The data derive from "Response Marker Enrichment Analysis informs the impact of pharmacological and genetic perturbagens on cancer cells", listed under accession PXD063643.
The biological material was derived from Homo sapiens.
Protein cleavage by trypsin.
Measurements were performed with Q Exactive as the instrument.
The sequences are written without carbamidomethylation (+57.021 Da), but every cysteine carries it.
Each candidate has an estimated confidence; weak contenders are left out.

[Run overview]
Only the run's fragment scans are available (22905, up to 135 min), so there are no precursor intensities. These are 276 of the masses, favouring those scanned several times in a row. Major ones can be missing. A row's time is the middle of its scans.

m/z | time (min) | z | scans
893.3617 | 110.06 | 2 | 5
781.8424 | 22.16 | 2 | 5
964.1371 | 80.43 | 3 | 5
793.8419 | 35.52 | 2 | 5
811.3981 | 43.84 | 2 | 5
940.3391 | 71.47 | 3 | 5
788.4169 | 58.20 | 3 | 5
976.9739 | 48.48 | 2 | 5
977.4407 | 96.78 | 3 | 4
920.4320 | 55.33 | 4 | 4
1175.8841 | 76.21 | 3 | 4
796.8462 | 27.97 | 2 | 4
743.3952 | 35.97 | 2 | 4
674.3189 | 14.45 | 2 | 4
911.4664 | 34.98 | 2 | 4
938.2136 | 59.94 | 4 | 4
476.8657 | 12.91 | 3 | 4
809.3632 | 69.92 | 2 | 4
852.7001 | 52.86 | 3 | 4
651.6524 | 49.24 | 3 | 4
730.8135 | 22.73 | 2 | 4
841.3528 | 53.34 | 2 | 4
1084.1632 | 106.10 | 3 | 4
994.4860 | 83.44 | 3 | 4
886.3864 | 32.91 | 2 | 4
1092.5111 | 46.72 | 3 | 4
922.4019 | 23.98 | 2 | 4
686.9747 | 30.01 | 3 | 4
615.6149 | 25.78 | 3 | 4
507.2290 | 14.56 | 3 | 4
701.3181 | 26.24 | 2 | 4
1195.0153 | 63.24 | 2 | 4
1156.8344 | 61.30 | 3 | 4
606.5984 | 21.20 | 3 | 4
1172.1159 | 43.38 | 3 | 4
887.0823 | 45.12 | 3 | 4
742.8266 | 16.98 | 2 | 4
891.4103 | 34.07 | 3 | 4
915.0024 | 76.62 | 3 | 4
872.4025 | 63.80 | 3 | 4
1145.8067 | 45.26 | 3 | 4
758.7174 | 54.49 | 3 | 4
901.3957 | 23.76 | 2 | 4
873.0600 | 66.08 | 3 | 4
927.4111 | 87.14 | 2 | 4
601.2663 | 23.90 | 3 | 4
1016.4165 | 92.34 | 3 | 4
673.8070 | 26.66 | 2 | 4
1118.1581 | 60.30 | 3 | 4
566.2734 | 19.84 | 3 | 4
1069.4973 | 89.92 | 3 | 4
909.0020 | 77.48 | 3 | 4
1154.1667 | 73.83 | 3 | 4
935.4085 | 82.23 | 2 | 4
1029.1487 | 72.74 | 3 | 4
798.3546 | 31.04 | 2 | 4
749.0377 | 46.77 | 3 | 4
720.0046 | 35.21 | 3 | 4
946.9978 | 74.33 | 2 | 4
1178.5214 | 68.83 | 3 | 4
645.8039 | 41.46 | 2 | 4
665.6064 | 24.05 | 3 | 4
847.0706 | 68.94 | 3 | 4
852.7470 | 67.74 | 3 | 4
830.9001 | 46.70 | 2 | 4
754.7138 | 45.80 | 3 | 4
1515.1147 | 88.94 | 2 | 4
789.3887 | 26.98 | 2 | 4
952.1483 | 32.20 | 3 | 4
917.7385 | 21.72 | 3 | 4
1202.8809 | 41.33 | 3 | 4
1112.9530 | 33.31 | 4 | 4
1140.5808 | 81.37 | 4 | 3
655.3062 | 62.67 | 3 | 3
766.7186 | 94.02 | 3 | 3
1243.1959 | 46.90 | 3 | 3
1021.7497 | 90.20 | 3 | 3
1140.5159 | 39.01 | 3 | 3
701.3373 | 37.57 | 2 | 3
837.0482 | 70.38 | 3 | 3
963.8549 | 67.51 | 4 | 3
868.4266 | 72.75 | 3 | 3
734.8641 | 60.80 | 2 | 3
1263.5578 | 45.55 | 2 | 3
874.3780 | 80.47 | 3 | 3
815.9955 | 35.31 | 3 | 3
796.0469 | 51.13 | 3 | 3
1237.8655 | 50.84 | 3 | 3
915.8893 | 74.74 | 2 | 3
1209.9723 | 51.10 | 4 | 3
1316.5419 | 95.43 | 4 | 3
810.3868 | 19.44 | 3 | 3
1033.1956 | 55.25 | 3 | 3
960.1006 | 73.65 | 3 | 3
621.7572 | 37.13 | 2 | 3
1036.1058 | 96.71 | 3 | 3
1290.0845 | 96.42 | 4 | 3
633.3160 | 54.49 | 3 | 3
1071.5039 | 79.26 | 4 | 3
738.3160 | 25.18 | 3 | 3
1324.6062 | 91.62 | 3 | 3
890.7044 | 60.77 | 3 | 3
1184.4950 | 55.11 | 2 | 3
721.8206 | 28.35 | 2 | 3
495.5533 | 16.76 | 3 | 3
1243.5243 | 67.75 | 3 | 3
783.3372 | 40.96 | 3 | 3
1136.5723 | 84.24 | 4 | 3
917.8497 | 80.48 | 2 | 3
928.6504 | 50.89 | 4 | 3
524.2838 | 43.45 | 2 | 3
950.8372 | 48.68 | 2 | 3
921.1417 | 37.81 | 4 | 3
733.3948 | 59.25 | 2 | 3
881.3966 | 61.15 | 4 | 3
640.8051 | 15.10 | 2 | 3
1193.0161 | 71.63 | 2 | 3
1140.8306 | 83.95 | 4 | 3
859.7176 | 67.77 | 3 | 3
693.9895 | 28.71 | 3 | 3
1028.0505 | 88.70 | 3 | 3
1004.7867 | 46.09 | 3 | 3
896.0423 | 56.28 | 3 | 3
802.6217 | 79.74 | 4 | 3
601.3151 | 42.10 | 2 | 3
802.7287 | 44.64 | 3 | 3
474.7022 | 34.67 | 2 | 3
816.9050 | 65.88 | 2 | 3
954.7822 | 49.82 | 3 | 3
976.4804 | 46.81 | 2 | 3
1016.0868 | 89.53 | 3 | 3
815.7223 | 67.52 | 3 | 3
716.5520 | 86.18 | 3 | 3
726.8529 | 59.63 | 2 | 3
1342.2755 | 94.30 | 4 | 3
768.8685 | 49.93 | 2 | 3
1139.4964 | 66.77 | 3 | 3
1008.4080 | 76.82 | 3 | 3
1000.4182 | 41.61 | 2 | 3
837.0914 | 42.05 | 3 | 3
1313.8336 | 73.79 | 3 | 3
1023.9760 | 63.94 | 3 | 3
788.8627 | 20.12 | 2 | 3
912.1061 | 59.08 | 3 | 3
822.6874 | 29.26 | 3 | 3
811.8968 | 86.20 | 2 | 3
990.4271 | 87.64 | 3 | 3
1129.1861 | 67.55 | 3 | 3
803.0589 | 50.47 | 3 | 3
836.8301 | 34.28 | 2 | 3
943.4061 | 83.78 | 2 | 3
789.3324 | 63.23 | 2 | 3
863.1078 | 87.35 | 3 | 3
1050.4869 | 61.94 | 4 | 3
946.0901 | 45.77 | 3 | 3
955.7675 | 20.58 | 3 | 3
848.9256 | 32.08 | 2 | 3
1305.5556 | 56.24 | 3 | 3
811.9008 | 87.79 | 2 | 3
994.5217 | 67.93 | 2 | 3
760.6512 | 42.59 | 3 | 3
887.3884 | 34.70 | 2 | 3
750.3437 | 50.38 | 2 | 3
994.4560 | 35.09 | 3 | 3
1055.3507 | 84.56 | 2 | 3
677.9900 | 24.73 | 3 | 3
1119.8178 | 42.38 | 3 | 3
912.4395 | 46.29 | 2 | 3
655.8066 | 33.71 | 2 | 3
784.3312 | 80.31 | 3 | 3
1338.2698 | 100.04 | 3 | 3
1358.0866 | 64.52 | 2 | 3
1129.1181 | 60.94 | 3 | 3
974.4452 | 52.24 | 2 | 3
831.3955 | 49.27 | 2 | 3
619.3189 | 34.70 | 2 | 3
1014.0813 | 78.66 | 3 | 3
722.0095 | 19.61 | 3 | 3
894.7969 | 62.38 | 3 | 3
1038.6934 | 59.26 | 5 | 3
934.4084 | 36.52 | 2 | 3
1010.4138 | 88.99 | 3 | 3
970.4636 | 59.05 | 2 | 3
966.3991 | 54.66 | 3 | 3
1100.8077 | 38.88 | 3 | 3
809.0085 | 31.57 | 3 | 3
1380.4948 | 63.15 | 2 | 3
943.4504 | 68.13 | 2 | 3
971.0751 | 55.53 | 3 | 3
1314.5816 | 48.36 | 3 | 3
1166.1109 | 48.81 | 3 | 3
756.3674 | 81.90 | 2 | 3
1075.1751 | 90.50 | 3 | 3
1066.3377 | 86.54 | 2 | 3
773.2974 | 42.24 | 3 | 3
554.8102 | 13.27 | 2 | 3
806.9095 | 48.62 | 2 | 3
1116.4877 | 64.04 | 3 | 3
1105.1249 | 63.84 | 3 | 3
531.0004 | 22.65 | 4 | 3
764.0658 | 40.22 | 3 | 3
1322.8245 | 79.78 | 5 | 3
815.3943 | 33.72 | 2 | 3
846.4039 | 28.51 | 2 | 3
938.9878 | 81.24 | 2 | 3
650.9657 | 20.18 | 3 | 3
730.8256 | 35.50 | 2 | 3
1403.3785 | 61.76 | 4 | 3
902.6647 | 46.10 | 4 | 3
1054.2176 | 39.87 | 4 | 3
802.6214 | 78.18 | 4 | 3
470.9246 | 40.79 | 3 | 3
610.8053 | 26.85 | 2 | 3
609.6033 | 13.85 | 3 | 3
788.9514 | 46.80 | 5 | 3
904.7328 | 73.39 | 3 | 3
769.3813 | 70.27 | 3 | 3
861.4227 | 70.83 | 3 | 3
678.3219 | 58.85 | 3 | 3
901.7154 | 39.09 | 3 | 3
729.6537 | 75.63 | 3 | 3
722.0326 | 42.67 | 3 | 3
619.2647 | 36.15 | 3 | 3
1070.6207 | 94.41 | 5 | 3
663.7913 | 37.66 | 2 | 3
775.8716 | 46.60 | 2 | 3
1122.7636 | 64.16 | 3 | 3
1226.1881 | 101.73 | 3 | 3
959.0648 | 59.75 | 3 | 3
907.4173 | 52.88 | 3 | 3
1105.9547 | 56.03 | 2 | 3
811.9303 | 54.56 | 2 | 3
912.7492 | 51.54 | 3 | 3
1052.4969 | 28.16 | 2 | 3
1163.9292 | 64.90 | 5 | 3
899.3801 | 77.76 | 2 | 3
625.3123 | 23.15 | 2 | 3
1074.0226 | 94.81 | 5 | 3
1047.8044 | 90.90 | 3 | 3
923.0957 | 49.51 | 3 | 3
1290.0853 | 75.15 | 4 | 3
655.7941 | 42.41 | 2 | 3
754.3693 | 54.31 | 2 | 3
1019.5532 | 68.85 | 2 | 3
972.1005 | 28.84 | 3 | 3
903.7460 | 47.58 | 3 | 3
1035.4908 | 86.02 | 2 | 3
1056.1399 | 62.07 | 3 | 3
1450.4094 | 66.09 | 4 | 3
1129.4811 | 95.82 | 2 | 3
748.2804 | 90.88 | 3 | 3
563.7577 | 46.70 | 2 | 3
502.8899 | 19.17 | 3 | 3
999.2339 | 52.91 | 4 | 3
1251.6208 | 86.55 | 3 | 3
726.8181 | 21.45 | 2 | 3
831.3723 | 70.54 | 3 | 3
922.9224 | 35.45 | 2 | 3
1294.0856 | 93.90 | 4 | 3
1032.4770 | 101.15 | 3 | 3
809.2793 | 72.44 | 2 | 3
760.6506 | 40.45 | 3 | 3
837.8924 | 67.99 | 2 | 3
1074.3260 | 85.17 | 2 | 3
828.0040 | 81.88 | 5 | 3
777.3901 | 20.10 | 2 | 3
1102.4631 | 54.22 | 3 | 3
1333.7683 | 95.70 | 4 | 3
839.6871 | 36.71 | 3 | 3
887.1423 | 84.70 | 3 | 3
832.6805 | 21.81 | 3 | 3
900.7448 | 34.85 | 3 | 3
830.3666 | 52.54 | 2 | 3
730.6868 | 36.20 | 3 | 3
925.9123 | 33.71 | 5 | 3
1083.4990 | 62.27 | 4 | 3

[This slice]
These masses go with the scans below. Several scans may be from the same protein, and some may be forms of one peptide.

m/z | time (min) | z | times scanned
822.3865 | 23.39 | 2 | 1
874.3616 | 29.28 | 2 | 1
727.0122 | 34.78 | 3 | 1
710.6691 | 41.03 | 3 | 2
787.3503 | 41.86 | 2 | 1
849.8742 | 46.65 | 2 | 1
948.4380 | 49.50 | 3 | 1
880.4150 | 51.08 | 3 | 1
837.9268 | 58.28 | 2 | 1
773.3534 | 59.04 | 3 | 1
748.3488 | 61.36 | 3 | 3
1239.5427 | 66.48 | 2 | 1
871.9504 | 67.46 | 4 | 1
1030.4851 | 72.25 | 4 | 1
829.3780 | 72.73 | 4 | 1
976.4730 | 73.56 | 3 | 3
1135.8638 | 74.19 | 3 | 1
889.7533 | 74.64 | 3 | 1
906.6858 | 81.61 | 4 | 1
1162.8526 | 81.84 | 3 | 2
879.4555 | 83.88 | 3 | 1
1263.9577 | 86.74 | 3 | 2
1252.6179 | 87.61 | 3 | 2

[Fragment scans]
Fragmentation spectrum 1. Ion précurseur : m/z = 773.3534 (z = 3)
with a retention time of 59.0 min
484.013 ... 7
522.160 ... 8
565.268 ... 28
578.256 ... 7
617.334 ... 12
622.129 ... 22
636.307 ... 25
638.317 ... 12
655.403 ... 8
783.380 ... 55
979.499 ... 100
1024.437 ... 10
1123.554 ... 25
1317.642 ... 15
Fragment assignments: 979.499 y9; 783.380 y7; 565.268 y5; 1123.554 y11; 636.307 y6; 522.160 b5-H2O
Proposed sequence: SSS[Phospho]PTLTPSQEGSPVFAGFEGR
Estimated probability: 30%
Alternatives: SSSPTLT[Phospho]PSQEGSPVFAGFEGR, probability 10%; SS[Phospho]SPTLTPSQEGSPVFAGFEGR, probability 10%; S[Phospho]SSPTLTPSQEGSPVFAGFEGR, probability 5%
Source protein: MSL complex subunit 3B (MSL3B, P0C860), if the peptide is right

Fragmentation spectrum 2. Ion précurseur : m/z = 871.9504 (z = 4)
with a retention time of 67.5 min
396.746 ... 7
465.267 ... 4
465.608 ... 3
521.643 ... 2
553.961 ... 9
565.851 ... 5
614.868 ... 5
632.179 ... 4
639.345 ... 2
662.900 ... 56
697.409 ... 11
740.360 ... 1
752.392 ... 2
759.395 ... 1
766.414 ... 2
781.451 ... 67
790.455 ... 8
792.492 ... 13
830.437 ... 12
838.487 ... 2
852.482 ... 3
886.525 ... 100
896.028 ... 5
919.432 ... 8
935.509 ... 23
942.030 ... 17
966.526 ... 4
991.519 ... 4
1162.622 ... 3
Fragment assignments: 886.525 y17-H3PO4^2+; 781.451 y15-H3PO4^2+; 662.900 y12^2+; 935.509 y17^2+; 792.492 y7; 830.437 y15^2+; 697.409 y13-H3PO4^2+; 553.961 y15^3+; 396.746 y7^2+; 565.851 y10^2+; 966.526 b9; 766.414 b7
Proposed sequence: ILEGPQQSLSGS[Phospho]PLQPIPAS[Phospho]PPPQIPPGLRPR
Estimated probability: 70%
Alternatives: ILEGPQQSLS[Phospho]GSPLQPIPAS[Phospho]PPPQIPPGLRPR, probability 20%
Source protein: DNA-directed RNA polymerase I subunit RPA34 (POLR1G, O15446)

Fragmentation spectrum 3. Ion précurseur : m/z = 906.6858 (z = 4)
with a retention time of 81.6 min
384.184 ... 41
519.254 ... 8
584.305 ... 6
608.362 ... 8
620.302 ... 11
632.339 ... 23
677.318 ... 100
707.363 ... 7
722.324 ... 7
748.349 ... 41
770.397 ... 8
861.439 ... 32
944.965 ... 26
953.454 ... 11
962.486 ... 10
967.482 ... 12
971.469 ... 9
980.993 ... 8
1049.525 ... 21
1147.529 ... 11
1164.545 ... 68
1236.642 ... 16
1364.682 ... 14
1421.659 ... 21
Fragment assignments: 677.318 y6; 1164.545 y11; 748.349 y7; 384.184 b4-H3PO4; 861.439 y8; 944.965 y18^2+; 1049.525 y10; 1421.659 y14; 1364.682 y13; 967.482 b11-H3PO4; 1147.529 y11-NH3; 620.302 y5; 962.486 y9; 971.469 y19-H2O^2+; 519.254 y4
Proposed sequence: S[Phospho]QSVPASTGLGWGSGLVAPLQEGSIDSTLAGTQDTR
Estimated probability: 35%
Alternatives: SQS[Phospho]VPASTGLGWGSGLVAPLQEGSIDSTLAGTQDTR, probability 20%; SQSVPAS[Phospho]TGLGWGSGLVAPLQEGSIDSTLAGTQDTR, probability 15%; SQSVPAST[Phospho]GLGWGSGLVAPLQEGSIDSTLAGTQDTR, probability 10%
Source protein: Neurobeachin-like protein 2 (NBEAL2, Q6ZNJ1), if the peptide is right

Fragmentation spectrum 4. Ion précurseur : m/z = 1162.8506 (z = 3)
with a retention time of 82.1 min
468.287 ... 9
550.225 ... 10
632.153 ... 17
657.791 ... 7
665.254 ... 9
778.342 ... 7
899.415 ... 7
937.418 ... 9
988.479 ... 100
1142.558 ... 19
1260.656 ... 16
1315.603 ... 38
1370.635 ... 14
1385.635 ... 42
Fragment assignments: 988.479 y8; 1385.635 y13-H3PO4; 1142.558 y10-H3PO4; 550.225 y4; 665.254 y5; 468.287 b4; 778.342 y6; 899.415 b8-NH3; 657.791 y12-H3PO4^2+
Proposed sequence: LTPRPS[Phospho]PSPMIESTPMSIAGDAT[Phospho]PLLDEMDR isolated at M+1
Estimated probability: 30%
Alternatives: LTPRPSPS[Phospho]PMIESTPMSIAGDAT[Phospho]PLLDEMDR isolated at M+1, probability 30%; LTPRPSPSPMIEST[Phospho]PMSIAGDAT[Phospho]PLLDEMDR isolated at M+1, probability 10%; LT[Phospho]PRPSPSPMIESTPMSIAGDAT[Phospho]PLLDEMDR isolated at M+1, probability 5%
Source protein: Transcription elongation factor SPT6 (SUPT6H, Q7KZ85), if the peptide is right

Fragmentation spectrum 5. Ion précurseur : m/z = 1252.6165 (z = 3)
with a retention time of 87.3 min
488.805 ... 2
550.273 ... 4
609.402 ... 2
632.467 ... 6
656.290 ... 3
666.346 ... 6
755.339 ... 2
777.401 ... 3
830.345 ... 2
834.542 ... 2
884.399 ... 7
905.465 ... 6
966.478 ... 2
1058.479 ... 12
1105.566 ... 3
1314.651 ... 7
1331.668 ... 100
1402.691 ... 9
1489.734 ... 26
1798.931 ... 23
Fragment assignments: 1331.668 y11; 1489.734 y13; 1798.931 y16; 1402.691 y12; 1314.651 y11-NH3; 666.346 y11^2+; 905.465 y7; 550.273 y4; 1105.566 y9; 656.290 int. PLSDQD; 777.401 y6
Proposed sequence: QM[Oxidation]LESSGDPLPLSDQDVEPVLSAPESLQNLFNNR
Estimated probability: 55%
Source protein: Protein virilizer homolog (VIRMA, Q69YN4), if the peptide is right

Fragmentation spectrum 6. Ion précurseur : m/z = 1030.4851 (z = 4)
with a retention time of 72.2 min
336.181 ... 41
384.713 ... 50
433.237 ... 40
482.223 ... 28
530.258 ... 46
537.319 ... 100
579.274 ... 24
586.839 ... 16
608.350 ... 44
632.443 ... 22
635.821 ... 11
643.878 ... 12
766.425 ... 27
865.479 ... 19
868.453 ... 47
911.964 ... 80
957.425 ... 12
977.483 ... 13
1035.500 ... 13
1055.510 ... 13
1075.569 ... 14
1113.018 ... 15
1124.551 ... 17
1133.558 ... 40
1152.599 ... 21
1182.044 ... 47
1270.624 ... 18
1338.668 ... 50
Fragment assignments: 537.319 y5; 1338.668 y13; 384.713 b8-H3PO4^2+; 608.350 y6; 336.181 b7-H3PO4^2+; 433.237 b9-H3PO4^2+; 482.223 b9^2+; 766.425 y8; 579.274 b11^2+; 1152.599 y12; 865.479 y9; 1270.624 b12; 586.839 b12-H3PO4^2+; 1113.018 y21^2+; 977.483 y18^2+; 1055.510 y20-H2O^2+; 635.821 b12^2+
Proposed sequence: GS[Phospho]PPRPPPPPPLLGTVSS[Phospho]PSSS[Phospho]PTHLWTGEVSAAPPPAR
Estimated probability: 35%
Alternatives: GS[Phospho]PPRPPPPPPLLGTVSS[Phospho]PSS[Phospho]SPTHLWTGEVSAAPPPAR, probability 10%; GS[Phospho]PPRPPPPPPLLGTVS[Phospho]SPSSS[Phospho]PTHLWTGEVSAAPPPAR, probability 5%; GS[Phospho]PPRPPPPPPLLGT[Phospho]VSSPSSS[Phospho]PTHLWTGEVSAAPPPAR, probability 5%
Source protein: Protein FAM117B (FAM117B, Q6P1L5), if the peptide is right

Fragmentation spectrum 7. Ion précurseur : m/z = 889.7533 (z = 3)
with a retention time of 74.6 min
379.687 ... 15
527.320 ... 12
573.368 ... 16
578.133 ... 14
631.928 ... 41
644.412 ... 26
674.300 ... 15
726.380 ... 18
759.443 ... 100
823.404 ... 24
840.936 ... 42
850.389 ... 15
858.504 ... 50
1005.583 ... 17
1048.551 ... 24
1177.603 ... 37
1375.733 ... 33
Fragment assignments: 759.443 y7; 858.504 y8; 1177.603 y11; 1375.733 y13; 644.412 y6; 1005.583 y9; 573.368 y5; 850.389 y16-NH3^2+
Proposed sequence: AGAPGPGLGLCSSS[Phospho]PTGDFVDASVLVR
Estimated probability: 60%
Alternatives: AGAPGPGLGLCS[Phospho]SSPTGDFVDASVLVR, probability 15%; AGAPGPGLGLCSS[Phospho]SPTGDFVDASVLVR, probability 15%
Source protein: Putative EP400-like protein (EP400P1, Q6ZTU2)

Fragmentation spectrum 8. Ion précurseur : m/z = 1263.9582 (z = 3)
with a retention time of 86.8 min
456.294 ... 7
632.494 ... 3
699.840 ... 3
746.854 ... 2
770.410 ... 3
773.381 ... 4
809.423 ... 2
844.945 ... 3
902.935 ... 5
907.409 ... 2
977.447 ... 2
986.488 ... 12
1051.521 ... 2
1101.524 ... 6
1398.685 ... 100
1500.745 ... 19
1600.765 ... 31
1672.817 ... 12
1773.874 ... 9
Fragment assignments: 1398.685 y13; 1600.765 y15; 986.488 y9; 456.294 y4; 1101.524 y10; 699.840 y13^2+; 770.410 y7; 977.447 b9; 1051.521 b20-NH3^2+
Proposed sequence: RPSS[Phospho]VGELASLGQELQAITTATTPSLDSEGQEPALR
Estimated probability: 20%
Alternatives: RPS[Phospho]SVGELASLGQELQAITTATTPSLDSEGQEPALR, probability 20%; RPSSVGELASLGQELQAIT[Phospho]TATTPSLDSEGQEPALR, probability 5%
Source protein: WD repeat-containing protein 62 (WDR62, O43379), if the peptide is right

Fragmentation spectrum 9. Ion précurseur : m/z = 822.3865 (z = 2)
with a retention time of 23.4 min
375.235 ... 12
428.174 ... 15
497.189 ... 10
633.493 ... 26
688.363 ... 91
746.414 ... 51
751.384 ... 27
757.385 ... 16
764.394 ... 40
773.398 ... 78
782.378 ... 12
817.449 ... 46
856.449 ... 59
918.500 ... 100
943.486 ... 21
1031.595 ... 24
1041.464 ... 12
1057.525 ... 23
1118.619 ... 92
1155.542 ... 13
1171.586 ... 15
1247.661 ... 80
Fragment assignments: 918.500 y9; 1118.619 y11; 688.363 y13^2+; 1247.661 y12; 773.398 parent-H3PO4^2+; 746.414 y7; 817.449 y8; 1031.595 y10; 428.174 b4-H3PO4
Proposed sequence: S[Phospho]TQESLTAGGTDLKR
Estimated probability: 55%
Alternatives: ST[Phospho]QESLTAGGTDLKR, probability 45%
Source protein: Leucine-rich repeat-containing protein 41 (LRRC41, Q15345)

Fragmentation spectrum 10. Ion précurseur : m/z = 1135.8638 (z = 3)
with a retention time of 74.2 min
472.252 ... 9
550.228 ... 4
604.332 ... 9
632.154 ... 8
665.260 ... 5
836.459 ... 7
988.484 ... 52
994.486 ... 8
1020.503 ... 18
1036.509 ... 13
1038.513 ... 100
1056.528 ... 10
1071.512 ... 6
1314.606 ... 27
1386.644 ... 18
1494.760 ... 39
Fragment assignments: 988.484 y8; 1494.760 b14; 1314.606 b25^2+; 836.459 b8; 1071.512 y9-H3PO4; 665.260 y5; 550.228 y4
Proposed sequence: LTPRPSPSPMIESTPMSIAGDAT[Phospho]PLLDEMDR
Estimated probability: 45%
Alternatives: LTPRPSPSPMIESTPMS[Phospho]IAGDATPLLDEMDR, probability 5%
Source protein: Transcription elongation factor SPT6 (SUPT6H, Q7KZ85), if the peptide is right

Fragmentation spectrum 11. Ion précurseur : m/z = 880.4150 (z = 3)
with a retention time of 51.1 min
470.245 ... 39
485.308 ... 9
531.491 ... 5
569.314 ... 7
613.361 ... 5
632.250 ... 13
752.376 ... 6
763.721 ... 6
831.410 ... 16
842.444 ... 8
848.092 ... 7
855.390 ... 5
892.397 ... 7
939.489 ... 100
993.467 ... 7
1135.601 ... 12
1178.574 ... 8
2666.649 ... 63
Fragment assignments: 939.489 y11; 470.245 y11^2+; 1135.601 y13; 485.308 y5; 842.444 y10; 613.361 y7
Proposed sequence: GDLGPAS[Phospho]PSQELGSQPVPGGDGAPALGK
Estimated probability: 35%
Alternatives: GDLGPASPSQELGS[Phospho]QPVPGGDGAPALGK, probability 15%; GDLGPASPS[Phospho]QELGSQPVPGGDGAPALGK, probability 10%
Source protein: Taperin (TPRN, Q4KMQ1), if the peptide is right

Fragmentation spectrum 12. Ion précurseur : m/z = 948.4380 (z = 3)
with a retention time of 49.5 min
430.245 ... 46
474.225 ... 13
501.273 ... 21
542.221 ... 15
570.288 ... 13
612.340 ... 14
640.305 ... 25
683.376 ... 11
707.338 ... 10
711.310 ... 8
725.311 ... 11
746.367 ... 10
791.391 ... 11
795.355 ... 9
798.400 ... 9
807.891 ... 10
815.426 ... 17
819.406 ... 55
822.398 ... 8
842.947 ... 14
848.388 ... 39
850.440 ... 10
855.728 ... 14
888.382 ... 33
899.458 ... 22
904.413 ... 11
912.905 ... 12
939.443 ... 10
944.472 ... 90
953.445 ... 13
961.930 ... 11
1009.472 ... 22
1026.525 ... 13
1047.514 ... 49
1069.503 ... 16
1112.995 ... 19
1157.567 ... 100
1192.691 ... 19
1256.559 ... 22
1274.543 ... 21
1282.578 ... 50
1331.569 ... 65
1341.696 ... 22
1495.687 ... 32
Fragment assignments: no assignments
Proposed sequence: no confident match

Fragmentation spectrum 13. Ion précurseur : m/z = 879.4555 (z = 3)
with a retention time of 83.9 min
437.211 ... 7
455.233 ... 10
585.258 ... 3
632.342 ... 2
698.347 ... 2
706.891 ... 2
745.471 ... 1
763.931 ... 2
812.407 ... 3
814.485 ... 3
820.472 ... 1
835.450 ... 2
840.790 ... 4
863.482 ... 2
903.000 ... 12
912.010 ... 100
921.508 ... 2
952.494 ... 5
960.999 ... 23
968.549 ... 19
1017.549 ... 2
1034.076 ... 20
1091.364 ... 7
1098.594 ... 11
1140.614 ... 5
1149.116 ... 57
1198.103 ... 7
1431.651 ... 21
Fragment assignments: 912.010 y17-H3PO4^2+; 1149.116 y21-H3PO4^2+; 960.999 y17^2+; 1034.076 y19-H3PO4^2+; 968.549 y18-H3PO4^2+; 1098.594 y20-H3PO4^2+; 1198.103 y21^2+; 952.494 y17-NH3^2+; 812.407 y14^2+; 814.485 y7-H3PO4; 706.891 y13-H3PO4^2+; 698.347 b6-H2O; 1017.549 y18^2+; 863.482 y16-H3PO4^2+; 745.471 y6
Proposed sequence: QLTEMLPSILNQLGADS[Phospho]LTSLRR
Estimated probability: 65%
Alternatives: QLTEMLPSILNQLGADSLTS[Phospho]LRR, probability 15%; QLTEMLPSILNQLGADSLT[Phospho]SLRR, probability 10%
Source protein: Transcription factor BTF3 (BTF3, P20290)

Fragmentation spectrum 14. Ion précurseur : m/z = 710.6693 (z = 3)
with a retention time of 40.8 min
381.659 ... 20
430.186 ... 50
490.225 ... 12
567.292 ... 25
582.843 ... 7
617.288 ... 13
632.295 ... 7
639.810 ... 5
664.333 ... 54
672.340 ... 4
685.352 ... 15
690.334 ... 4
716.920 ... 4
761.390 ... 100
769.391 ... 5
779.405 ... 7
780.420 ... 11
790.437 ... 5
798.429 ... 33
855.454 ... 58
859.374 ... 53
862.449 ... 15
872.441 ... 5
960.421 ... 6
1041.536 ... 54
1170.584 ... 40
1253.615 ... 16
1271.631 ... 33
Fragment assignments: 761.390 y7-H3PO4; 855.454 b9; 664.333 y6-H3PO4; 1041.536 b10; 859.374 y7; 430.186 y7^2+; 1170.584 b11; 1271.631 b12; 798.429 b8; 567.292 y5-H3PO4; 381.659 y6^2+; 1253.615 b12-H2O; 862.449 y8-H3PO4; 685.352 b7; 780.420 b8-H2O; 960.421 y8
Proposed sequence: KGSPVSEIGWETPPPES[Phospho]PR
Estimated probability: 90%
Source protein: Beta-1-syntrophin (SNTB1, Q13884)

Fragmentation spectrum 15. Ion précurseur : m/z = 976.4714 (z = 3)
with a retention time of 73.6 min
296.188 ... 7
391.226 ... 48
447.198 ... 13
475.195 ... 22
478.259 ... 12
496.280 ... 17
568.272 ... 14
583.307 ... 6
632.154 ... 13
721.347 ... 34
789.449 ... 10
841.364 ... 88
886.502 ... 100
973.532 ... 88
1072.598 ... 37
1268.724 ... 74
Fragment assignments: 886.502 y8; 973.532 y9; 1268.724 y12; 1072.598 y10; 721.347 b8-H3PO4; 475.195 int. PS[Phospho]PI; 568.272 int. PGADNL; 478.259 y9-H2O^2+; 789.449 y7
Proposed sequence: DSAAPS[Phospho]PIPGADNLSADPVVSPPTSIPFK
Estimated probability: 65%
Alternatives: DS[Phospho]AAPSPIPGADNLSADPVVSPPTSIPFK, probability 15%; DSAAPSPIPGADNLS[Phospho]ADPVVSPPTSIPFK, probability 10%
Source protein: FK506-binding protein 15 (FKBP15, Q5T1M5)

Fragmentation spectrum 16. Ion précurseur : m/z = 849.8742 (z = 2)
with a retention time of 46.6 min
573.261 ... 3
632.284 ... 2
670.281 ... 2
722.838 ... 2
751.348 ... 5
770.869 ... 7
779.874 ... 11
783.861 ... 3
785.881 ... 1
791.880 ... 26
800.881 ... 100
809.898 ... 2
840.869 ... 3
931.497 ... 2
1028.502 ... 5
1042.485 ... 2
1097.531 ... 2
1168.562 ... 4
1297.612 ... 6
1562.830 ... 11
Fragment assignments: 800.881 parent-H3PO4^2+; 1297.612 y10; 1168.562 y9; 783.861 y13-H2O^2+; 840.869 parent-H2O^2+
Proposed sequence: NESAESTLHS[Phospho]QFIR
Estimated probability: 35%
Alternatives: NESAES[Phospho]TLHSQFIR, probability 10%; NESAEST[Phospho]LHSQFIR, probability 10%
Source protein: Transient receptor potential cation channel subfamily M member 6 (TRPM6, Q9BX84), if the peptide is right

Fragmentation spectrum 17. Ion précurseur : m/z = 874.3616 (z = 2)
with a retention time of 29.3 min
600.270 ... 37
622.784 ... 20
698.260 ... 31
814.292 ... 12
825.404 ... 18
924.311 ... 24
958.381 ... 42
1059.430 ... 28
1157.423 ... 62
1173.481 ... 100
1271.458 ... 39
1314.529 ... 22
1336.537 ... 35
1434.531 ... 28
Fragment assignments: 1173.481 y11-H3PO4; 1157.423 y10; 958.381 y9-H3PO4; 1271.458 y11; 600.270 y6-H3PO4; 1336.537 y12-H3PO4; 698.260 y6; 1434.531 y12; 1059.430 y10-H3PO4; 924.311 y8-NH3
Proposed sequence: VTLYNTDQDGSDS[Phospho]PR
Estimated probability: 75%
Alternatives: VTLYNTDQDGS[Phospho]DSPR, probability 15%
Source protein: Forkhead box protein J3 (FOXJ3, Q9UPW0)

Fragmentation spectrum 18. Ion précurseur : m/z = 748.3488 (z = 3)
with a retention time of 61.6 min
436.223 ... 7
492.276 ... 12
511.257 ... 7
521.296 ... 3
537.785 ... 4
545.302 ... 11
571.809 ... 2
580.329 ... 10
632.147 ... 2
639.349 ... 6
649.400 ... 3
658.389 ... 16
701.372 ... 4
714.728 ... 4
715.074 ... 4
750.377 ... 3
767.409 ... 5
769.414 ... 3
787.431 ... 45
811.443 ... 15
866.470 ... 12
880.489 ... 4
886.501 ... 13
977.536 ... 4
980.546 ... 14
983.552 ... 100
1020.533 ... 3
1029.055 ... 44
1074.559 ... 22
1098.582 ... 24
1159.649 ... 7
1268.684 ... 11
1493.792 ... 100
Fragment assignments: no assignments
Proposed sequence: none found

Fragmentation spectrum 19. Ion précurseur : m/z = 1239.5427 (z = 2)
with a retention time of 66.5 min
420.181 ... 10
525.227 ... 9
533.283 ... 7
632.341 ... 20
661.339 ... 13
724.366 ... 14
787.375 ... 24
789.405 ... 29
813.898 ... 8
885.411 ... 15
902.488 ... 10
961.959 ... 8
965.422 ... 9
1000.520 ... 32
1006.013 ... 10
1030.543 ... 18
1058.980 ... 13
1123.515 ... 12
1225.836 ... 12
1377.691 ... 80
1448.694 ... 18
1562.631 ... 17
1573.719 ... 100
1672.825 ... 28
Fragment assignments: no assignments
Proposed sequence: no reliable match

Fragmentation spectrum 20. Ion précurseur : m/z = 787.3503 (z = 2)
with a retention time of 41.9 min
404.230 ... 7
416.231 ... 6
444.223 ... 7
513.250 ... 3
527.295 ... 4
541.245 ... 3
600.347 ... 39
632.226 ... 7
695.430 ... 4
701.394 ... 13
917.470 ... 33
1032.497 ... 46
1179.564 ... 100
Fragment assignments: 1179.564 y10; 1032.497 y9; 600.347 y5; 917.470 y8; 701.394 y6; 444.223 b5-H3PO4; 404.230 y3
Proposed sequence: GS[Phospho]GIFDESTPVQTR
Estimated probability: 90%
Source protein: Jupiter microtubule associated homolog 2 (JPT2, Q9H910)

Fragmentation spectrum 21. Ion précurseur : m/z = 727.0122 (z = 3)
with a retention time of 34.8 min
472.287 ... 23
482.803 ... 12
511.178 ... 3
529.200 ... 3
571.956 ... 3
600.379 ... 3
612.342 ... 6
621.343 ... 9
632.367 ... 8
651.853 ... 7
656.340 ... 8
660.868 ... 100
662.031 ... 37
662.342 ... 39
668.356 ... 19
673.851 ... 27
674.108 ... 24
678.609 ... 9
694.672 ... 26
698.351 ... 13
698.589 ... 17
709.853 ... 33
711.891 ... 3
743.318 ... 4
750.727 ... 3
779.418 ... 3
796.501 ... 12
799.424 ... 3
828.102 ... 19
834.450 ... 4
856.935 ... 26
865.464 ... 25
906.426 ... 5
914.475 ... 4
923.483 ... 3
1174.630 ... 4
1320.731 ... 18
Fragment assignments: 660.868 y13-H3PO4^2+; 709.853 y13^2+; 472.287 y4; 1320.731 y13-H3PO4; 796.501 y7; 482.803 y9-H3PO4^2+; 612.342 y12-H3PO4^2+; 743.318 b7-H2O; 600.379 y5
Proposed sequence: EQSSDLTPSGDVS[Phospho]PVKPLSR
Estimated probability: 85%
Source protein: Microprocessor complex subunit DGCR8 (DGCR8, Q8WYQ5)

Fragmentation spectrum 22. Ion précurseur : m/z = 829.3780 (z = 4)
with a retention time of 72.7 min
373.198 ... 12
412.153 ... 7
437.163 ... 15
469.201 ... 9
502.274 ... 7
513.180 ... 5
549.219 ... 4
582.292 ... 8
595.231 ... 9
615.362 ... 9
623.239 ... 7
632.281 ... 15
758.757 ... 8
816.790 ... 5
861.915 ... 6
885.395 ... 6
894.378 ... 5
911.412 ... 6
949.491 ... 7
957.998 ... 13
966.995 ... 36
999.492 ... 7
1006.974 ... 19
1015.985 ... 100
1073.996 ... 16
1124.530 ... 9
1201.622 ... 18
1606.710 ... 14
Fragment assignments: 1015.985 y18^2+; 966.995 y18-H3PO4^2+; 1006.974 y18-H2O^2+; 1201.622 y11; 437.163 b4; 1606.710 y14; 615.362 y5; 502.274 y4; 623.239 b5; 861.915 y16-H3PO4^2+; 894.378 b8
Proposed sequence: SSFDWLTGSSTDPLVDHTS[Phospho]PSSDSLLFAHK
Estimated probability: 75%
Alternatives: SSFDWLTGSSTDPLVDHT[Phospho]SPSSDSLLFAHK, probability 10%
Source protein: DNA-dependent protein kinase catalytic subunit (PRKDC, P78527)

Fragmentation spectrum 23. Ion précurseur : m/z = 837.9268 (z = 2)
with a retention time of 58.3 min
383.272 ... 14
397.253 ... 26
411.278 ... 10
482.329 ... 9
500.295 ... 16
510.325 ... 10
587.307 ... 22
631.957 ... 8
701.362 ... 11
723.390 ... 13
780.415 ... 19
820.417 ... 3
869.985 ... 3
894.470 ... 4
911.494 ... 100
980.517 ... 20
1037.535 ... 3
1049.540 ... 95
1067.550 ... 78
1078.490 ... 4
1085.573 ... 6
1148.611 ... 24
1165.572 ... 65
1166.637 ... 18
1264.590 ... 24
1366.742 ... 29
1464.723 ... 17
Fragment assignments: 911.494 y8; 1067.550 y10-H3PO4; 1366.742 y13-H3PO4; 1264.590 y11; 587.307 y5; 980.517 y9-H3PO4; 1166.637 y11-H3PO4; 1464.723 y13; 701.362 y6; 510.325 b5; 894.470 y8-NH3; 1078.490 y9
Proposed sequence: IPSIVSS[Phospho]PLNSPLDR
Estimated probability: 98%
Source protein: Nuclear pore complex protein Nup153 (NUP153, P49790)

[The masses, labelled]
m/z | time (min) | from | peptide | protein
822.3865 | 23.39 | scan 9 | S[Phospho]TQESLTAGGTDLKR (site uncertain) | LRRC41
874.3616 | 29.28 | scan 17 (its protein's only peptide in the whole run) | VTLYNTDQDGSDS[Phospho]PR (site uncertain) | FOXJ3 (rests on one peptide)
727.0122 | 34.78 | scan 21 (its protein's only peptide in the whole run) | EQSSDLTPSGDVS[Phospho]PVKPLSR | DGCR8 (rests on one peptide)
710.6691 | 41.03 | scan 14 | KGSPVSEIGWETPPPES[Phospho]PR | SNTB1
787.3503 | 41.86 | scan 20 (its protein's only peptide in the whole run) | GS[Phospho]GIFDESTPVQTR | JPT2 (rests on one peptide)
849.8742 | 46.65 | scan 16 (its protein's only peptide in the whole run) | NESAESTLHS[Phospho]QFIR (only a guess) | TRPM6, if the peptide is right (rests on one peptide)
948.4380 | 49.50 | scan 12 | unknown | -
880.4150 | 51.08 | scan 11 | GDLGPAS[Phospho]PSQELGSQPVPGGDGAPALGK (only a guess) | TPRN, if the peptide is right
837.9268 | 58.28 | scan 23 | IPSIVSS[Phospho]PLNSPLDR | NUP153
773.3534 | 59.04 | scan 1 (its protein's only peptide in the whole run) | SSS[Phospho]PTLTPSQEGSPVFAGFEGR (only a guess) | MSL3B, if the peptide is right (rests on one peptide)
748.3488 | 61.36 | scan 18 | unknown | -
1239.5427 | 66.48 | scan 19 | unknown | -
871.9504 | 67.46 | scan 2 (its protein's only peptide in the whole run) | ILEGPQQSLSGS[Phospho]PLQPIPAS[Phospho]PPPQIPPGLRPR (site uncertain) | POLR1G (rests on one peptide)
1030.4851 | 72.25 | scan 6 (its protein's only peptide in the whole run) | GS[Phospho]PPRPPPPPPLLGTVSS[Phospho]PSSS[Phospho]PTHLWTGEVSAAPPPAR (only a guess) | FAM117B, if the peptide is right (rests on one peptide)
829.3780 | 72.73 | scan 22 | SSFDWLTGSSTDPLVDHTS[Phospho]PSSDSLLFAHK (site uncertain) | PRKDC
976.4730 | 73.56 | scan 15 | DSAAPS[Phospho]PIPGADNLSADPVVSPPTSIPFK (site uncertain) | FKBP15
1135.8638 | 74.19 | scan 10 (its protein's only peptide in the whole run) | LTPRPSPSPMIESTPMSIAGDAT[Phospho]PLLDEMDR (only a guess) | SUPT6H, if the peptide is right (rests on one peptide)
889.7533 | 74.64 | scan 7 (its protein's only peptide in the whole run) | AGAPGPGLGLCSSS[Phospho]PTGDFVDASVLVR (site uncertain) | EP400P1 (rests on one peptide)
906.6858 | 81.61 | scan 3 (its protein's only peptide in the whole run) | S[Phospho]QSVPASTGLGWGSGLVAPLQEGSIDSTLAGTQDTR (only a guess) | NBEAL2, if the peptide is right (rests on one peptide)
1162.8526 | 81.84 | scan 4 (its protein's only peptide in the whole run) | LTPRPS[Phospho]PSPMIESTPMSIAGDAT[Phospho]PLLDEMDR isolated at M+1 (only a guess) | SUPT6H, if the peptide is right (rests on one peptide)
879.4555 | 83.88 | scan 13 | QLTEMLPSILNQLGADS[Phospho]LTSLRR (site uncertain) | BTF3
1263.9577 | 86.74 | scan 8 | RPSS[Phospho]VGELASLGQELQAITTATTPSLDSEGQEPALR (only a guess) | WDR62, if the peptide is right
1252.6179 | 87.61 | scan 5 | QM[Oxidation]LESSGDPLPLSDQDVEPVLSAPESLQNLFNNR (uncertain) | VIRMA, if the peptide is right